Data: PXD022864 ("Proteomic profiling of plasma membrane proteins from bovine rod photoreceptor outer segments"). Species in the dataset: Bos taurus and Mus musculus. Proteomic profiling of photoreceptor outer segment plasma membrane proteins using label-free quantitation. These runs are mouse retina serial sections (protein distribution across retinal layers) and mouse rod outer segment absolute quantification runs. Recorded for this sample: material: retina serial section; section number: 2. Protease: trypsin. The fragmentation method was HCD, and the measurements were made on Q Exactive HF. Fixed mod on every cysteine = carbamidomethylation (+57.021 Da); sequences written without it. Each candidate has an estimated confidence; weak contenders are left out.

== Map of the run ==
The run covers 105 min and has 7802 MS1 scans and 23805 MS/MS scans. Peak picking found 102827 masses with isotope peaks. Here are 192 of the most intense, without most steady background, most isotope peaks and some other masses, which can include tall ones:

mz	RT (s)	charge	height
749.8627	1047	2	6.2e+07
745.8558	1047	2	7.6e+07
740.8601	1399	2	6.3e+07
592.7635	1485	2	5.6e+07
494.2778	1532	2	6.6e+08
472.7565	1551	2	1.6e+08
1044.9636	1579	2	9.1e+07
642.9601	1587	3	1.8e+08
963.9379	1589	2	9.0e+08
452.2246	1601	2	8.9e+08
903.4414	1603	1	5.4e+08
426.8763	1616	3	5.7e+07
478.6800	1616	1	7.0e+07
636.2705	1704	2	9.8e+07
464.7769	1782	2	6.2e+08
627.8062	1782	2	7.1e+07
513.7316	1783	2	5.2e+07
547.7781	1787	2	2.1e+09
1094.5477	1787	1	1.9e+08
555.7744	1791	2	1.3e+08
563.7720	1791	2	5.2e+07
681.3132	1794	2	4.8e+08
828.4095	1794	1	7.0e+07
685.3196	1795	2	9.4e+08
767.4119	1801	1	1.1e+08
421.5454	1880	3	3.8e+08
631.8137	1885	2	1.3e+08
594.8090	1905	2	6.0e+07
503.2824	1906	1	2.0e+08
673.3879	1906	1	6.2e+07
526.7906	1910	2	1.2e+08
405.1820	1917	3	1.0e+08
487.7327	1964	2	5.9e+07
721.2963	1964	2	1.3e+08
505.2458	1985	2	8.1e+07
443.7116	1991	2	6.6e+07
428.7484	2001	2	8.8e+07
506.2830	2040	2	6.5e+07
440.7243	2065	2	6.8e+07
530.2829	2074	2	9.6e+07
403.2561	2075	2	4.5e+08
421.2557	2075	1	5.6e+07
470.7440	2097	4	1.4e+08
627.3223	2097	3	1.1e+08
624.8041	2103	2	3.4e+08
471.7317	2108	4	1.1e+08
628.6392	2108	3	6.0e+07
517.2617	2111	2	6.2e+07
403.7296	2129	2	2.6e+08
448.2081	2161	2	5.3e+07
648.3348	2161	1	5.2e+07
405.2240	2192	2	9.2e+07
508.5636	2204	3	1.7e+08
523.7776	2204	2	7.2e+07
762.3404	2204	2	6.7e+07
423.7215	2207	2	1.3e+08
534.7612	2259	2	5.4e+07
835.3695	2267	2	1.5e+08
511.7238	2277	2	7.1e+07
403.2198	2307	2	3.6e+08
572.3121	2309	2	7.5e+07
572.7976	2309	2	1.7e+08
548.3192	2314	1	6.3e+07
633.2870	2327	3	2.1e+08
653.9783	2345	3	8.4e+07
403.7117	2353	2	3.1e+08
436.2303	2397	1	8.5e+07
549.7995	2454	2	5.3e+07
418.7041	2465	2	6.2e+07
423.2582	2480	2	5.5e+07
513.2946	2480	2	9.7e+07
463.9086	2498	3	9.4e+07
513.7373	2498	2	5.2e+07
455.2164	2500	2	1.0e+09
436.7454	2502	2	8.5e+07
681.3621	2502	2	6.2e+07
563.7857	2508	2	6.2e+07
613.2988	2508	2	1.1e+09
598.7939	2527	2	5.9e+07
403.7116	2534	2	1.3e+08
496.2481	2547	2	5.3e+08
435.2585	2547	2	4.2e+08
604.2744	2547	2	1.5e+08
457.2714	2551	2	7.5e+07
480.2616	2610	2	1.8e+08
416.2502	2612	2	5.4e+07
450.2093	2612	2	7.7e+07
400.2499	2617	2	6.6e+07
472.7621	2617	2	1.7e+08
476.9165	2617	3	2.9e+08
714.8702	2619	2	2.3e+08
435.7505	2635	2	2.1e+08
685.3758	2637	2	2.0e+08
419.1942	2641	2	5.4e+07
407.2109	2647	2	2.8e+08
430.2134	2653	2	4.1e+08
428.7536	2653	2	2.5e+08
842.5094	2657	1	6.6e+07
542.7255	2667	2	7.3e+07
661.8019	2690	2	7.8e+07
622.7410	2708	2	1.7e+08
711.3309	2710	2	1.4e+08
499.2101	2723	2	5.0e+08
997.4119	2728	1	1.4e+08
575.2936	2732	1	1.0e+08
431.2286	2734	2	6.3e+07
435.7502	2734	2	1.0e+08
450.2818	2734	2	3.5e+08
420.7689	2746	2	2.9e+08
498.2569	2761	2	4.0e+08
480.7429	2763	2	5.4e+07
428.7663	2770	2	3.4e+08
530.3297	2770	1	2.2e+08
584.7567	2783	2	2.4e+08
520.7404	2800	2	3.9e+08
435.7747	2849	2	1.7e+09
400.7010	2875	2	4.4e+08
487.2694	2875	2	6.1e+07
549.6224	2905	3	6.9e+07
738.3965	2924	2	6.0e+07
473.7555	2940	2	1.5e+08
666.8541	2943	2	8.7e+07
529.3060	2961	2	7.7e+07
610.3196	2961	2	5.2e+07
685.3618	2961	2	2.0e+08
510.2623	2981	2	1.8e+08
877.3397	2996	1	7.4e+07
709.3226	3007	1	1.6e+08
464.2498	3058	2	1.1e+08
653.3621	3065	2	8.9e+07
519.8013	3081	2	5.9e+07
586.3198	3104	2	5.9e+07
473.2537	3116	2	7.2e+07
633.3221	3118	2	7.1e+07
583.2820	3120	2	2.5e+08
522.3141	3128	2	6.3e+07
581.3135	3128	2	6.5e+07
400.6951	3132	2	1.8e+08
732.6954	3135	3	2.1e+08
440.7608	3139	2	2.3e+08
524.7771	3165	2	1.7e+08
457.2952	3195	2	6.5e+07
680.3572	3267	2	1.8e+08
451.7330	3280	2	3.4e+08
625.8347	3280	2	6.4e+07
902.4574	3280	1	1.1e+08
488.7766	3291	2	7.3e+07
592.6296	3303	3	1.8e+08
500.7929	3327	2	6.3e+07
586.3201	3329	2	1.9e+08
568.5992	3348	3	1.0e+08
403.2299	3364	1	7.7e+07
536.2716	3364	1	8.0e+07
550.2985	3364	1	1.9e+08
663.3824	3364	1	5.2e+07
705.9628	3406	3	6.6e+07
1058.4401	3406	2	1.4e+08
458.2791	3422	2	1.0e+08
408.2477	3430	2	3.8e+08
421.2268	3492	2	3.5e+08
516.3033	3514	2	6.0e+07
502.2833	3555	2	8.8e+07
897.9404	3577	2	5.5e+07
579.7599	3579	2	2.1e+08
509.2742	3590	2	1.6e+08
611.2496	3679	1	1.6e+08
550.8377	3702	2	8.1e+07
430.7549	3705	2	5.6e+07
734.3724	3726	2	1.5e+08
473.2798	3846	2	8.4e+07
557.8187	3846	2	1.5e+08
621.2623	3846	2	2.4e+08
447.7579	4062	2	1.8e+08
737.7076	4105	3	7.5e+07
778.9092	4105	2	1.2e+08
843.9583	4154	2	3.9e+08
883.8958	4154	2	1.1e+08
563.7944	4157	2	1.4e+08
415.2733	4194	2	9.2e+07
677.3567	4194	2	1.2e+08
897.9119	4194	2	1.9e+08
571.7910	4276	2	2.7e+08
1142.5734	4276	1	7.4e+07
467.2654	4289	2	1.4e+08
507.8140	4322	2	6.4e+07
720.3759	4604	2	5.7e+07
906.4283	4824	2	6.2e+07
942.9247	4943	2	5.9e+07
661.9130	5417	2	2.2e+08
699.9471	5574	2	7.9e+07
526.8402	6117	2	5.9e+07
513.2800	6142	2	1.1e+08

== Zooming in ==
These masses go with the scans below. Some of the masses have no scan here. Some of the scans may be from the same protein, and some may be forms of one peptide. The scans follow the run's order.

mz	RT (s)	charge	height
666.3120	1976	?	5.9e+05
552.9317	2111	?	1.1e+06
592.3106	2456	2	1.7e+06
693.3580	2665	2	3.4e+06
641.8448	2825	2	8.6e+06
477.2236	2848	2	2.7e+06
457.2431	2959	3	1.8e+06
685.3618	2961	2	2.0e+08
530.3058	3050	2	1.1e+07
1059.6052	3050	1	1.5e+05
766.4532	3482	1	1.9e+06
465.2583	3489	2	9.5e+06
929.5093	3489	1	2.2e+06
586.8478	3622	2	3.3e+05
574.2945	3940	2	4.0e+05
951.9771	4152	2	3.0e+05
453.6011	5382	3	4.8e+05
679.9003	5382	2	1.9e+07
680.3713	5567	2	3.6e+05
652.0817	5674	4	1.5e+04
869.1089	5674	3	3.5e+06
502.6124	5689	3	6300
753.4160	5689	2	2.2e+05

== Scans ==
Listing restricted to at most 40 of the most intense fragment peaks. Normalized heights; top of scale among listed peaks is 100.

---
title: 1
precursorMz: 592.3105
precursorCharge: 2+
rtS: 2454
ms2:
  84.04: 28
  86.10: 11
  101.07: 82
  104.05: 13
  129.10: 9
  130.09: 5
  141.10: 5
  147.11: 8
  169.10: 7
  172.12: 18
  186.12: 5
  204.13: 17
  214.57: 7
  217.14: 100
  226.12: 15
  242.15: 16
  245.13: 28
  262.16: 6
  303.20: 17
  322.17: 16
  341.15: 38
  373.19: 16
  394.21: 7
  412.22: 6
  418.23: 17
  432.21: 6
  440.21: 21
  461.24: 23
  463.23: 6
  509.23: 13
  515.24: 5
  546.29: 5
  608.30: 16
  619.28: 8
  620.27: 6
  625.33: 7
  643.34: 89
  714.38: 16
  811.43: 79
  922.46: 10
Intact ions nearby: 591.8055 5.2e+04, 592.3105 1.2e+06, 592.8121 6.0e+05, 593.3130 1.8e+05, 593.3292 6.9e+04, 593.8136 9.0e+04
Ranking:
- MLQPAPQDVGK (confidence 99%)
Protein: S-arrestin (Sag, P20443)
Annotated peaks:
84.04	Q-17 immonium
86.10	L/I immonium
101.07	Q immonium
104.05	M immonium
129.10	y1-18
130.09	y1-17
141.10	int PA-28
147.11	y1
169.10	int PA
186.12	y2-18
204.13	y2
217.14	a2
226.12	int QP
242.15	int LQ
245.13	b2
303.20	y3
322.17	y6^2+
341.15	int PQD
373.19	b3
394.21	int QPAP
418.23	y4
440.21	int PQDV
461.24	y9-18^2+
509.23	int PAPQD
546.29	y5
608.30	int PAPQDV
625.33	y6-18
643.34	y6
714.38	y7
811.43	y8
922.46	y9-17

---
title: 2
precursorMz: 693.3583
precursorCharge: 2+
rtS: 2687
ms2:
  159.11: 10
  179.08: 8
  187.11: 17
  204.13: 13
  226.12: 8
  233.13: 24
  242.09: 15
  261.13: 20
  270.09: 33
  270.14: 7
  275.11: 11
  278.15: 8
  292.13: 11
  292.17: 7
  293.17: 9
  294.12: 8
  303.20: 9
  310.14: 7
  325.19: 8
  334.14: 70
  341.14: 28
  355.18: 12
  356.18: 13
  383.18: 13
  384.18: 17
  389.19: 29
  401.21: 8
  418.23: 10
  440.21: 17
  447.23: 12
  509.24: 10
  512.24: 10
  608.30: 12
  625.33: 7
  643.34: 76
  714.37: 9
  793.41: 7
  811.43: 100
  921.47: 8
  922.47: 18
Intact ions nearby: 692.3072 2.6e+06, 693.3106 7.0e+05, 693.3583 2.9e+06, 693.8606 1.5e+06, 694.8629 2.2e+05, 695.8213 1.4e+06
Relative to scan 1, the neutral mass is about 202.10 Da heavier. The peaks in common include that scan's y2, y3, y4, y6, y7 and y8. Moved by the same mass: scan 1's b2 to 447.23 (b4 here).
Ranking:
- SVM[+15.9949]LQPAPQDVGK (confidence 99%)
Protein: S-arrestin (Sag, P20443)
Annotated peaks:
159.11	a2
187.11	b2
204.13	y2
226.12	int QP
233.13	int M[+15.9949]L-28
261.13	int M[+15.9949]L
270.14	b3-64
303.20	y3
334.14	b3
341.14	int PQD
389.19	int M[+15.9949]LQ
401.21	y4-17
418.23	y4
440.21	int PQDV
447.23	b4
509.24	int PAPQD
608.30	int PAPQDV
625.33	y6-18
643.34	y6
714.37	y7
793.41	y8-18
811.43	y8
922.47	y9-17

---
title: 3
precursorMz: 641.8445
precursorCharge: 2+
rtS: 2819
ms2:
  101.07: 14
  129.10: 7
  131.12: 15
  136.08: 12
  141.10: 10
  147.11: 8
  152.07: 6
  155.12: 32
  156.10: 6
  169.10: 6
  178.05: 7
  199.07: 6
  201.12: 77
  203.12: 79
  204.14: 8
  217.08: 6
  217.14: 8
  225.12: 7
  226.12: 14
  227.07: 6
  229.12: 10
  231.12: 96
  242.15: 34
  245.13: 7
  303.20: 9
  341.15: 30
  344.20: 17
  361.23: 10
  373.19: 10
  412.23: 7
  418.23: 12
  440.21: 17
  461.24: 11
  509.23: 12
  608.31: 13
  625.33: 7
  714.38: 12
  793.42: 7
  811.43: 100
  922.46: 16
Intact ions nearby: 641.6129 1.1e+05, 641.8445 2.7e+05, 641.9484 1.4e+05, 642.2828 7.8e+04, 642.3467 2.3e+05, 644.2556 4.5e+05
Compared with scan 1, this peptide measures about 99.07 Da heavier. Recurring here: that scan's y1, y2, y3, y4, y7 and y8. Moved by the same mass: scan 1's b2 to 344.20 (b3 here).
Ranking:
- VMLQPAPQDVGK (confidence 99%)
Protein: S-arrestin (Sag, P20443)
Annotated peaks:
101.07	Q immonium
129.10	y1-18
141.10	int PA-28
147.11	y1
169.10	int PA
203.12	a2
204.14	y2
217.14	int ML-28
226.12	int QP
231.12	b2
242.15	int LQ
245.13	int ML
303.20	y3
341.15	int PQD
344.20	b3
373.19	int MLQ
418.23	y4
440.21	int PQDV
461.24	y9-18^2+
509.23	int PAPQD
608.31	int PAPQDV
625.33	y6-18
714.38	y7
793.42	y8-18
811.43	y8
922.46	y9-17

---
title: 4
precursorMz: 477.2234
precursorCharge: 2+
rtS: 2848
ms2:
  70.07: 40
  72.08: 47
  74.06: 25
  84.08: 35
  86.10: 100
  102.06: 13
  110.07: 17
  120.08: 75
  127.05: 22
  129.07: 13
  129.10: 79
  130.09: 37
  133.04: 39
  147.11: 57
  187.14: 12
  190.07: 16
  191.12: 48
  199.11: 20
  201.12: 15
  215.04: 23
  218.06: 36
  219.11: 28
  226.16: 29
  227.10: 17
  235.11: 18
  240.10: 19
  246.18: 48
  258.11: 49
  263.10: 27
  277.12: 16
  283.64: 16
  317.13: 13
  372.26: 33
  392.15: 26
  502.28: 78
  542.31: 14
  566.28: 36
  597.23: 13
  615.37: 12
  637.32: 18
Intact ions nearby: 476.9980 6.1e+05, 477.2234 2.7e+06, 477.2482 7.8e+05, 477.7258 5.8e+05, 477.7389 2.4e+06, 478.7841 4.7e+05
Ranking:
- CGVDFEVK (confidence 95%)
Protein: S-arrestin (Sag, P20443) (or a close relative)
Annotated peaks:
72.08	V immonium
84.08	K-17 immonium
102.06	E immonium
120.08	F immonium
129.10	y1-18
130.09	y1-17
133.04	a1
147.11	y1
190.07	a2
218.06	b2
246.18	y2
317.13	b3
392.15	int DFE
637.32	y5

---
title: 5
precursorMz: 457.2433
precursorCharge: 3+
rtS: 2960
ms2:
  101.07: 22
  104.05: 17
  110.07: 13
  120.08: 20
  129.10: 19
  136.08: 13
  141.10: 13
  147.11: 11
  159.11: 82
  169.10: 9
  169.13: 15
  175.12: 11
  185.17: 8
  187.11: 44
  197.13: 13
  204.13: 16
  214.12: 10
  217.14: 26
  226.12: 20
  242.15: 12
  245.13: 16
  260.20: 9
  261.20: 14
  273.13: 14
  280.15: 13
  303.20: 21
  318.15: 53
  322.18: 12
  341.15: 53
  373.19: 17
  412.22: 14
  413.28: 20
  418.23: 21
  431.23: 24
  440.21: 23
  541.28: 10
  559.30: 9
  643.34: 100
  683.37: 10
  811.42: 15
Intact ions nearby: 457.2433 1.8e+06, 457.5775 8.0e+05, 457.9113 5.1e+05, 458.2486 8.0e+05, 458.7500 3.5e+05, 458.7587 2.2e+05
Against scan 2, the neutral mass is about 15.99 Da lighter. The peaks in common include that scan's b2, y2, y3, y4, y6 and y8. Moved by the same mass: that scan's b3 to 318.15, b4 to 431.23.
Ranking:
- SVMLQPAPQDVGK (confidence 99%)
Protein: S-arrestin (Sag, P20443)
Annotated peaks:
101.07	Q immonium
104.05	M immonium
129.10	y1-18
147.11	y1
159.11	a2
169.10	b2-18
187.11	b2
204.13	y2
217.14	int ML-28
226.12	int QP
242.15	int LQ
245.13	int ML
303.20	y3
318.15	b3
322.18	y6^2+
341.15	int PQD
373.19	int MLQ
418.23	y4
431.23	b4
440.21	int PQDV
541.28	b5-18
559.30	b5
643.34	y6
811.42	y8

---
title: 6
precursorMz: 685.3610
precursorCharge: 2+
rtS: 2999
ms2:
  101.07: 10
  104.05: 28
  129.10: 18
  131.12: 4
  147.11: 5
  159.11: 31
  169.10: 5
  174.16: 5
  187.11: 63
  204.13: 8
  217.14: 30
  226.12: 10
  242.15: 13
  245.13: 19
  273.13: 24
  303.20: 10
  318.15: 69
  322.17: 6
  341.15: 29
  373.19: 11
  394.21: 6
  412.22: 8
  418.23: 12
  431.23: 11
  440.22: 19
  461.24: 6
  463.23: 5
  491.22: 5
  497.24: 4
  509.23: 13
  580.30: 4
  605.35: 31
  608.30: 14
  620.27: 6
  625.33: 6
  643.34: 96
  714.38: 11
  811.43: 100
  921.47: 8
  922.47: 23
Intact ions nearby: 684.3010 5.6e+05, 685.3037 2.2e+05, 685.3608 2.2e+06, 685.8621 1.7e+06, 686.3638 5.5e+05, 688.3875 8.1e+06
The same neutral mass as scan 5, in a different charge state. Shared peaks include that scan's b4, y1, y2, y3, y4, y6, y6^2+ and y8.
Ranking:
- SVMLQPAPQDVGK (confidence 99%)
Protein: S-arrestin (Sag, P20443)
Annotated peaks:
101.07	Q immonium
104.05	M immonium
129.10	y1-18
147.11	y1
159.11	a2
169.10	b2-18
187.11	b2
204.13	y2
217.14	int ML-28
226.12	int QP
242.15	int LQ
245.13	int ML
303.20	y3
318.15	b3
322.17	y6^2+
341.15	int PQD
373.19	int MLQ
394.21	int QPAP
418.23	y4
431.23	b4
440.22	int PQDV
461.24	y9-18^2+
497.24	int PQDVG
509.23	int PAPQD
608.30	int PAPQDV
625.33	y6-18
643.34	y6
714.38	y7
811.43	y8
921.47	y9-18
922.47	y9-17

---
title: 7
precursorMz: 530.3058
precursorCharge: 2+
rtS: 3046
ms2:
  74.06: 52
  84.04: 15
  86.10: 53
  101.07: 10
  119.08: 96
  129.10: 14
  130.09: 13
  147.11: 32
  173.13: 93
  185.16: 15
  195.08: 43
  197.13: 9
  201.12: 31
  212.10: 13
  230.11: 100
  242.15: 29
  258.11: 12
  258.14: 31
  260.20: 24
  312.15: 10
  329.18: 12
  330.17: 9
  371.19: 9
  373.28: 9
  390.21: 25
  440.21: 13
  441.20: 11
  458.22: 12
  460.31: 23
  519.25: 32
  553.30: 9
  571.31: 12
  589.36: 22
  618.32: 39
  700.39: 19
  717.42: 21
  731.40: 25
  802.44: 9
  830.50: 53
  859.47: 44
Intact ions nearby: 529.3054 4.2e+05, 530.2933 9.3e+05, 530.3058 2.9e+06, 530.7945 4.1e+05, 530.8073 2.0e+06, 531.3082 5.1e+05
Ranking:
- TQLQESLLK (confidence 99%)
Protein: S-arrestin (Sag, P20443)
Annotated peaks:
74.06	a1
84.04	E-18 immonium
86.10	L/I immonium
101.07	Q immonium
129.10	y1-18
130.09	y1-17
147.11	y1
212.10	b2-18
230.11	b2
260.20	y2
312.15	int ESL-18
330.17	int ESL
371.19	int LQE
373.28	y3
458.22	int LQES
460.31	y4
589.36	y5
700.39	y6-17
717.42	y6
830.50	y7

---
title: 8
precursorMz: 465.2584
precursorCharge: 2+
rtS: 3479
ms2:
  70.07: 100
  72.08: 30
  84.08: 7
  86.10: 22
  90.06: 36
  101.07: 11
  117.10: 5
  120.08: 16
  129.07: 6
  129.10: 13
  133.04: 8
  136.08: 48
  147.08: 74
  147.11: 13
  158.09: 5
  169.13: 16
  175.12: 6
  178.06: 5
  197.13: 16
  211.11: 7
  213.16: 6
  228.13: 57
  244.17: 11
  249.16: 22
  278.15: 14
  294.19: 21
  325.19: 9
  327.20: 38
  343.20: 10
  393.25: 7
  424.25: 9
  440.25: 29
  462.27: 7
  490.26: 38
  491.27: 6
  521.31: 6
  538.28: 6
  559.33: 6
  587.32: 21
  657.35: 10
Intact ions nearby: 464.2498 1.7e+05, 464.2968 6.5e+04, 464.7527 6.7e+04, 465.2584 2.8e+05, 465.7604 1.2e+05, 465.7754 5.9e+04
Ranking:
- VQVYPPVGA (confidence 99%)
Protein: S-arrestin (Sag, P20443)
Annotated peaks:
70.07	P immonium
72.08	V immonium
90.06	y1
101.07	Q immonium
129.07	y2-18
136.08	Y immonium
147.08	y2
169.13	int PV-28
197.13	int PV
211.11	b2-17
228.13	b2
325.19	y4-18
327.20	b3
343.20	y4
440.25	y5
559.33	a5
587.32	b5

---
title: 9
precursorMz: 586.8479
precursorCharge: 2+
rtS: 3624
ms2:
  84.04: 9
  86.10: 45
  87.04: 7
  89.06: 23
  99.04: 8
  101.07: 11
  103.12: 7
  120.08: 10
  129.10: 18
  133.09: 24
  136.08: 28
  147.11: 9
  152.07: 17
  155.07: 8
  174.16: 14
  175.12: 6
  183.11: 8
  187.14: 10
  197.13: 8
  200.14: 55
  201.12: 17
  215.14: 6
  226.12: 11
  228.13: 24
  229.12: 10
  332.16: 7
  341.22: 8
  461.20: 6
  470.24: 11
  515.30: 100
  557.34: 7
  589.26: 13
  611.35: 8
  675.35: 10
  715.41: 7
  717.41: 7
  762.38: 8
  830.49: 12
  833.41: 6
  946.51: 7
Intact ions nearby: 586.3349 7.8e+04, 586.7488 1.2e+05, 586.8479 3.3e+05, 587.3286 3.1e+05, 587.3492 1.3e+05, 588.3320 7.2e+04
Compared with scan 7, the neutral mass is about 113.08 Da heavier. Shared peaks include that scan's y1, y6 and y7.
Ranking:
- LTQLQESLLK (confidence 80%)
Protein: S-arrestin (Sag, P20443), if the peptide is right
Annotated peaks:
84.04	E-18 immonium
86.10	L/I immonium
101.07	Q immonium
129.10	y1-18
147.11	y1
187.14	a2
197.13	b2-18
215.14	b2
717.41	y6
830.49	y7

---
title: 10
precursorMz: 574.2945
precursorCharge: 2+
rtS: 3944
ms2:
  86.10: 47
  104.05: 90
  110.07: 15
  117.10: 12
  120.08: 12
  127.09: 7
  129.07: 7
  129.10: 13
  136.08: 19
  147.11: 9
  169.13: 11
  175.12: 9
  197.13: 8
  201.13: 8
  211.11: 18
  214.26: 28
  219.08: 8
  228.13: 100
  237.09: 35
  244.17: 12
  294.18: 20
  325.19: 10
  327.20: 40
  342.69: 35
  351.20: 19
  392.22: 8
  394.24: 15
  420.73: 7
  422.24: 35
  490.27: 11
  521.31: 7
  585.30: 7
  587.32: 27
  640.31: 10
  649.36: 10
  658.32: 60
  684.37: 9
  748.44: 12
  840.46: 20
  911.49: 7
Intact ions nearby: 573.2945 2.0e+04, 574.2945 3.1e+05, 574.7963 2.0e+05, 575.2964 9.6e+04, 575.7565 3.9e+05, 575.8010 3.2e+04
Compared with scan 8, the neutral mass is about 218.07 Da heavier. Recurring here: that scan's b2, b3 and b5. Shifted by that mass: scan 8's y5 to 658.32 (y7 here).
Ranking:
- VQVYPPVGAMS (confidence 99%)
Protein: S-arrestin (Sag, P20443)
Annotated peaks:
104.05	M immonium
129.07	int GA
136.08	Y immonium
169.13	int PV-28
197.13	int PV
211.11	b2-17
219.08	y2-18
228.13	b2
237.09	y2
294.18	int PPV
325.19	int PVGA
327.20	b3
351.20	int PPVG
422.24	int PPVGA
490.27	b4
587.32	b5
640.31	y7-18
658.32	y7
684.37	b6
840.46	b8
911.49	b9

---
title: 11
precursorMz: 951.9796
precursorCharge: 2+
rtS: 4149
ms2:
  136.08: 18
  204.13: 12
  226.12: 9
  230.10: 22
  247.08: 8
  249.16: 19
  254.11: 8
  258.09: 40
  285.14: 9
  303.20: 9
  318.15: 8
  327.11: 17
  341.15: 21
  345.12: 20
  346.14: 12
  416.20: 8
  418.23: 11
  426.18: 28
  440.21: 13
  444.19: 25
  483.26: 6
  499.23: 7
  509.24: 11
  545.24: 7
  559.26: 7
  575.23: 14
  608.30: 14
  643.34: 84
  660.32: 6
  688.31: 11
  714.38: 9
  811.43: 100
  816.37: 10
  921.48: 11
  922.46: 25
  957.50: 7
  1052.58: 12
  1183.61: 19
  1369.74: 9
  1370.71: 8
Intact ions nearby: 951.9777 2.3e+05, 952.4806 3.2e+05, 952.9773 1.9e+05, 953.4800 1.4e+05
Relative to scan 5, this peptide measures about 533.24 Da heavier. Recurring here: that scan's y2, y3, y4, y6 and y8.
Ranking:
- YLPCSVMLQPAPQDVGK (confidence 99%)
Protein: S-arrestin (Sag, P20443)
Annotated peaks:
136.08	Y immonium
204.13	y2
226.12	int QP
230.10	int PC-28
249.16	a2
258.09	int PC
303.20	y3
318.15	int SVM
327.11	int PCS-18
341.15	int PQD
345.12	int PCS
418.23	y4
440.21	int PQDV
444.19	int PCSV
509.24	int PAPQD
575.23	int PCSVM
608.30	int PAPQDV
643.34	y6
688.31	int PCSVML
714.38	y7
811.43	y8
921.48	y9-18
922.46	y9-17
1052.58	y10
1183.61	y11

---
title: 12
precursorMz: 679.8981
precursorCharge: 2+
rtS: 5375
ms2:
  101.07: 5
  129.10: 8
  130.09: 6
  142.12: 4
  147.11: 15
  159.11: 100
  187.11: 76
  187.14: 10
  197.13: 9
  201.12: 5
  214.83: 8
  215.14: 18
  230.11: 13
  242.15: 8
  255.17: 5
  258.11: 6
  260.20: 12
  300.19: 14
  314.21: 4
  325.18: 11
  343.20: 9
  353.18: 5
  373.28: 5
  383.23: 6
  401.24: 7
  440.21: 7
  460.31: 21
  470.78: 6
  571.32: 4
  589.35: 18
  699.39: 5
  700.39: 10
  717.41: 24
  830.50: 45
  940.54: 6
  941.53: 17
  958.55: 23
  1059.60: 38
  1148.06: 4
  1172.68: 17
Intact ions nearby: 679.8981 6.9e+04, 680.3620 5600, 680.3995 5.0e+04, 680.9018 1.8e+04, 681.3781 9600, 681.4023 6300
Compared with scan 7, this peptide measures about 299.18 Da heavier. Recurring here: that scan's y1, y2, y3, y4, y5, y6 and y7.
Ranking:
- SVLTQLQESLLK (confidence 99%)
Protein: S-arrestin (Sag, P20443)
Annotated peaks:
101.07	Q immonium
129.10	y1-18
130.09	y1-17
147.11	y1
159.11	a2
187.11	b2
187.14	int LT-28
197.13	int LT-18
201.12	int SL
215.14	int LT
230.11	int TQ
242.15	int QL
258.11	int QE
260.20	y2
300.19	b3
314.21	int VLT
325.18	int LTQ-18
343.20	int LTQ
373.28	y3
383.23	b4-18
401.24	b4
460.31	y4
470.78	y8-18^2+
589.35	y5
700.39	y6-17
717.41	y6
830.50	y7
940.54	y8-18
941.53	y8-17
958.55	y8
1059.60	y9
1172.68	y10

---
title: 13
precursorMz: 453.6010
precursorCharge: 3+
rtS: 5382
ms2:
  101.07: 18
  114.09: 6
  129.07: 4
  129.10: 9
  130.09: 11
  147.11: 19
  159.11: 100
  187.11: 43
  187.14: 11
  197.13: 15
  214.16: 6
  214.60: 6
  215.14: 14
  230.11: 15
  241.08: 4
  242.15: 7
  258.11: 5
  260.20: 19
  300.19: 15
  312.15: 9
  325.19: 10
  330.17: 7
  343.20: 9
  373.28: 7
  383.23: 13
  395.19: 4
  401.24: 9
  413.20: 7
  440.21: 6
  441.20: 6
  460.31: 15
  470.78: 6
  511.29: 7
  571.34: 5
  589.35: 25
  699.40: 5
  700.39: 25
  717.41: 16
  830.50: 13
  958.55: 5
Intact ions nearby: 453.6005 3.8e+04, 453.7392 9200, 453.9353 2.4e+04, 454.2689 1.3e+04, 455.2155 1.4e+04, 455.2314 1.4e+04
The same neutral mass as scan 12, at another charge and at about the same time. Shared peaks include scan 12's y1, y2, y3, y4, y5, y6, y7 and y8.
Ranking:
- SVLTQLQESLLK (confidence 99%)
Protein: S-arrestin (Sag, P20443)
Annotated peaks:
101.07	Q immonium
129.10	y1-18
130.09	y1-17
147.11	y1
159.11	a2
187.11	b2
187.14	y3^2+
197.13	int LT-18
214.16	int QL-28
215.14	int LT
230.11	int TQ
242.15	int QL
258.11	int QE
260.20	y2
300.19	b3
312.15	int ESL-18
325.19	int LTQ-18
330.17	int ESL
343.20	int LTQ
373.28	y3
383.23	b4-18
401.24	b4
460.31	y4
470.78	y8-18^2+
511.29	b5-18
571.34	y5-18
589.35	y5
699.40	y6-18
700.39	y6-17
717.41	y6
830.50	y7
958.55	y8

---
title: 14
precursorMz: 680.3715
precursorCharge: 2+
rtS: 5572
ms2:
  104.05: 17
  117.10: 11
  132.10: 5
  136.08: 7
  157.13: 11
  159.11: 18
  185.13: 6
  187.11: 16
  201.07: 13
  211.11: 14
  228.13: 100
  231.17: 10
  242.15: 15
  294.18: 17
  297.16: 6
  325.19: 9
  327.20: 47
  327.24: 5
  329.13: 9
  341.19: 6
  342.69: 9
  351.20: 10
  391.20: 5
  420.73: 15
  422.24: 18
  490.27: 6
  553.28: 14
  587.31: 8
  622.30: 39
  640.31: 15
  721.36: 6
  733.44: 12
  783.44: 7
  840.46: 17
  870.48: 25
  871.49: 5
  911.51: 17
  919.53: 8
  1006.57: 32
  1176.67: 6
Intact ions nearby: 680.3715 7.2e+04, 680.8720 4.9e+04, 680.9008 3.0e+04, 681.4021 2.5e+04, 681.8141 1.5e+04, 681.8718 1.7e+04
Against scan 10, this peptide measures about 212.15 Da heavier. Recurring here: scan 10's b2, b3, b4, b5, b8 and b9. Moved by the same mass: scan 10's y7 to 870.48 (y9 here).
Ranking:
- VQVYPPVGAMSVL (confidence 99%)
Protein: S-arrestin (Sag, P20443)
Annotated peaks:
104.05	M immonium
132.10	y1
136.08	Y immonium
159.11	int SV-28
187.11	int SV
211.11	b2-17
228.13	b2
231.17	y2
294.18	int PPV
325.19	int PVGA
327.20	b3
351.20	int PPVG
391.20	int QVY
422.24	int PPVGA
490.27	b4
553.28	int PPVGAM
587.31	b5
783.44	b7
840.46	b8
870.48	y9
911.51	b9

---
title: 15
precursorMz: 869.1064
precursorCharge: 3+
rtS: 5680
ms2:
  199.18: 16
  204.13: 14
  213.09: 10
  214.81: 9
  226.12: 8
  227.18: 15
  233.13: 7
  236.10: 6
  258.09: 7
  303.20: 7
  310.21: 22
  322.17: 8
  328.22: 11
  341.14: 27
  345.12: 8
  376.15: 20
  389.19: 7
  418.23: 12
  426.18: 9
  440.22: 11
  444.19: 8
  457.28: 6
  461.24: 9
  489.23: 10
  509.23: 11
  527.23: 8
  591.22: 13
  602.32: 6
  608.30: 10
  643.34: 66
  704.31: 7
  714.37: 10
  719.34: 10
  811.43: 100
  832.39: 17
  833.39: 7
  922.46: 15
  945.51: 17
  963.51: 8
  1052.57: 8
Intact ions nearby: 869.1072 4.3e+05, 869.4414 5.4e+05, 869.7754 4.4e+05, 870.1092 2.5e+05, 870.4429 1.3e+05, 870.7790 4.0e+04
Compared with scan 2, this peptide measures about 1219.60 Da heavier. Recurring here: that scan's y2, y3, y4, y6, y7 and y8.
Ranking:
- LLTFPDYLPCSVM[+15.9949]LQPAPQDVGK (confidence 85%)
Protein: S-arrestin (Sag, P20443)
Annotated peaks:
199.18	a2
204.13	y2
213.09	int PD
226.12	int QP
227.18	b2
258.09	int PC
303.20	y3
310.21	b3-18
322.17	y6^2+
328.22	b3
341.14	int PQD
345.12	int PCS
376.15	int PDY
389.19	int M[+15.9949]LQ
418.23	y4
440.22	int PQDV
444.19	int PCSV
457.28	b4-18
461.24	y9-18^2+
489.23	int PDYL
509.23	int PAPQD
608.30	int PAPQDV
643.34	y6
704.31	int PCSVM[+15.9949]L
714.37	y7
811.43	y8
922.46	y9-17
945.51	b8-18
963.51	b8
1052.57	y10

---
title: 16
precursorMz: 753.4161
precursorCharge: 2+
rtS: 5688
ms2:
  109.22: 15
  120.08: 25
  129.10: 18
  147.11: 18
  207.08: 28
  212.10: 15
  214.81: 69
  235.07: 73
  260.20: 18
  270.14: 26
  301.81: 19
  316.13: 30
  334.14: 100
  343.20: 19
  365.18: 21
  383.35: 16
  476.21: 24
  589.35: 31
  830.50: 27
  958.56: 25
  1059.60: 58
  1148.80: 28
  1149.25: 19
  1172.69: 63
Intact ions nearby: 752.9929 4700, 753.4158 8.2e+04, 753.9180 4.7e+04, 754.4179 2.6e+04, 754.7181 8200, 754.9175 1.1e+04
Against scan 12, the neutral mass is about 147.04 Da heavier. Shared peaks include scan 12's y1, y2, y5, y7, y8, y9 and y10. Moved by the same mass: that scan's b2 to 334.14 (b3 here).
Ranking:
- M[+15.9949]SVLTQLQESLLK (confidence 99%)
Protein: S-arrestin (Sag, P20443)
Annotated peaks:
129.10	y1-18
147.11	y1
207.08	a2
235.07	b2
260.20	y2
270.14	b3-64
316.13	b3-18
334.14	b3
343.20	int LTQ
589.35	y5
830.50	y7
958.56	y8
1059.60	y9
1172.69	y10

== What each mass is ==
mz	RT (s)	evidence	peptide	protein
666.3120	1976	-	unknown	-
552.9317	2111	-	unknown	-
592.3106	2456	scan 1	MLQPAPQDVGK	Sag
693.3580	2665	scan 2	SVM[+15.9949]LQPAPQDVGK	Sag
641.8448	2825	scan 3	VMLQPAPQDVGK	Sag
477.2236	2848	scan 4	CGVDFEVK	Sag (or a close relative)
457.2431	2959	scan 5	SVMLQPAPQDVGK	Sag
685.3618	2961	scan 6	SVMLQPAPQDVGK	Sag
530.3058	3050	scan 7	TQLQESLLK	Sag
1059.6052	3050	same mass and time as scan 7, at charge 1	TQLQESLLK	Sag
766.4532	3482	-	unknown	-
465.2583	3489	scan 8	VQVYPPVGA	Sag
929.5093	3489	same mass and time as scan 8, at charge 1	VQVYPPVGA	Sag
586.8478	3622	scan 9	LTQLQESLLK (uncertain)	Sag, if the peptide is right
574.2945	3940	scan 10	VQVYPPVGAMS	Sag
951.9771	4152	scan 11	YLPCSVMLQPAPQDVGK	Sag
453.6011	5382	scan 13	SVLTQLQESLLK	Sag
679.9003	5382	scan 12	SVLTQLQESLLK	Sag
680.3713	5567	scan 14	VQVYPPVGAMSVL	Sag
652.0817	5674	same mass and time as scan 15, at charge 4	LLTFPDYLPCSVM[+15.9949]LQPAPQDVGK	Sag
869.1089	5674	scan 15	LLTFPDYLPCSVM[+15.9949]LQPAPQDVGK	Sag
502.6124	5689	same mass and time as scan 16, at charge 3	M[+15.9949]SVLTQLQESLLK	Sag
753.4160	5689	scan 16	M[+15.9949]SVLTQLQESLLK	Sag

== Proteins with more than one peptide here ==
- Scans 1, 2, 3, 4, 5, 6, 7, 8, 10, 11, 12, 13, 14, 15 and 16: 12 peptides of S-arrestin (Sag, P20443). These scans cover residues 89-110, 120-142 and 144-151 of its 403 residues. 1 of the peptides could also come from a close relative. Scan 9 may belong here too.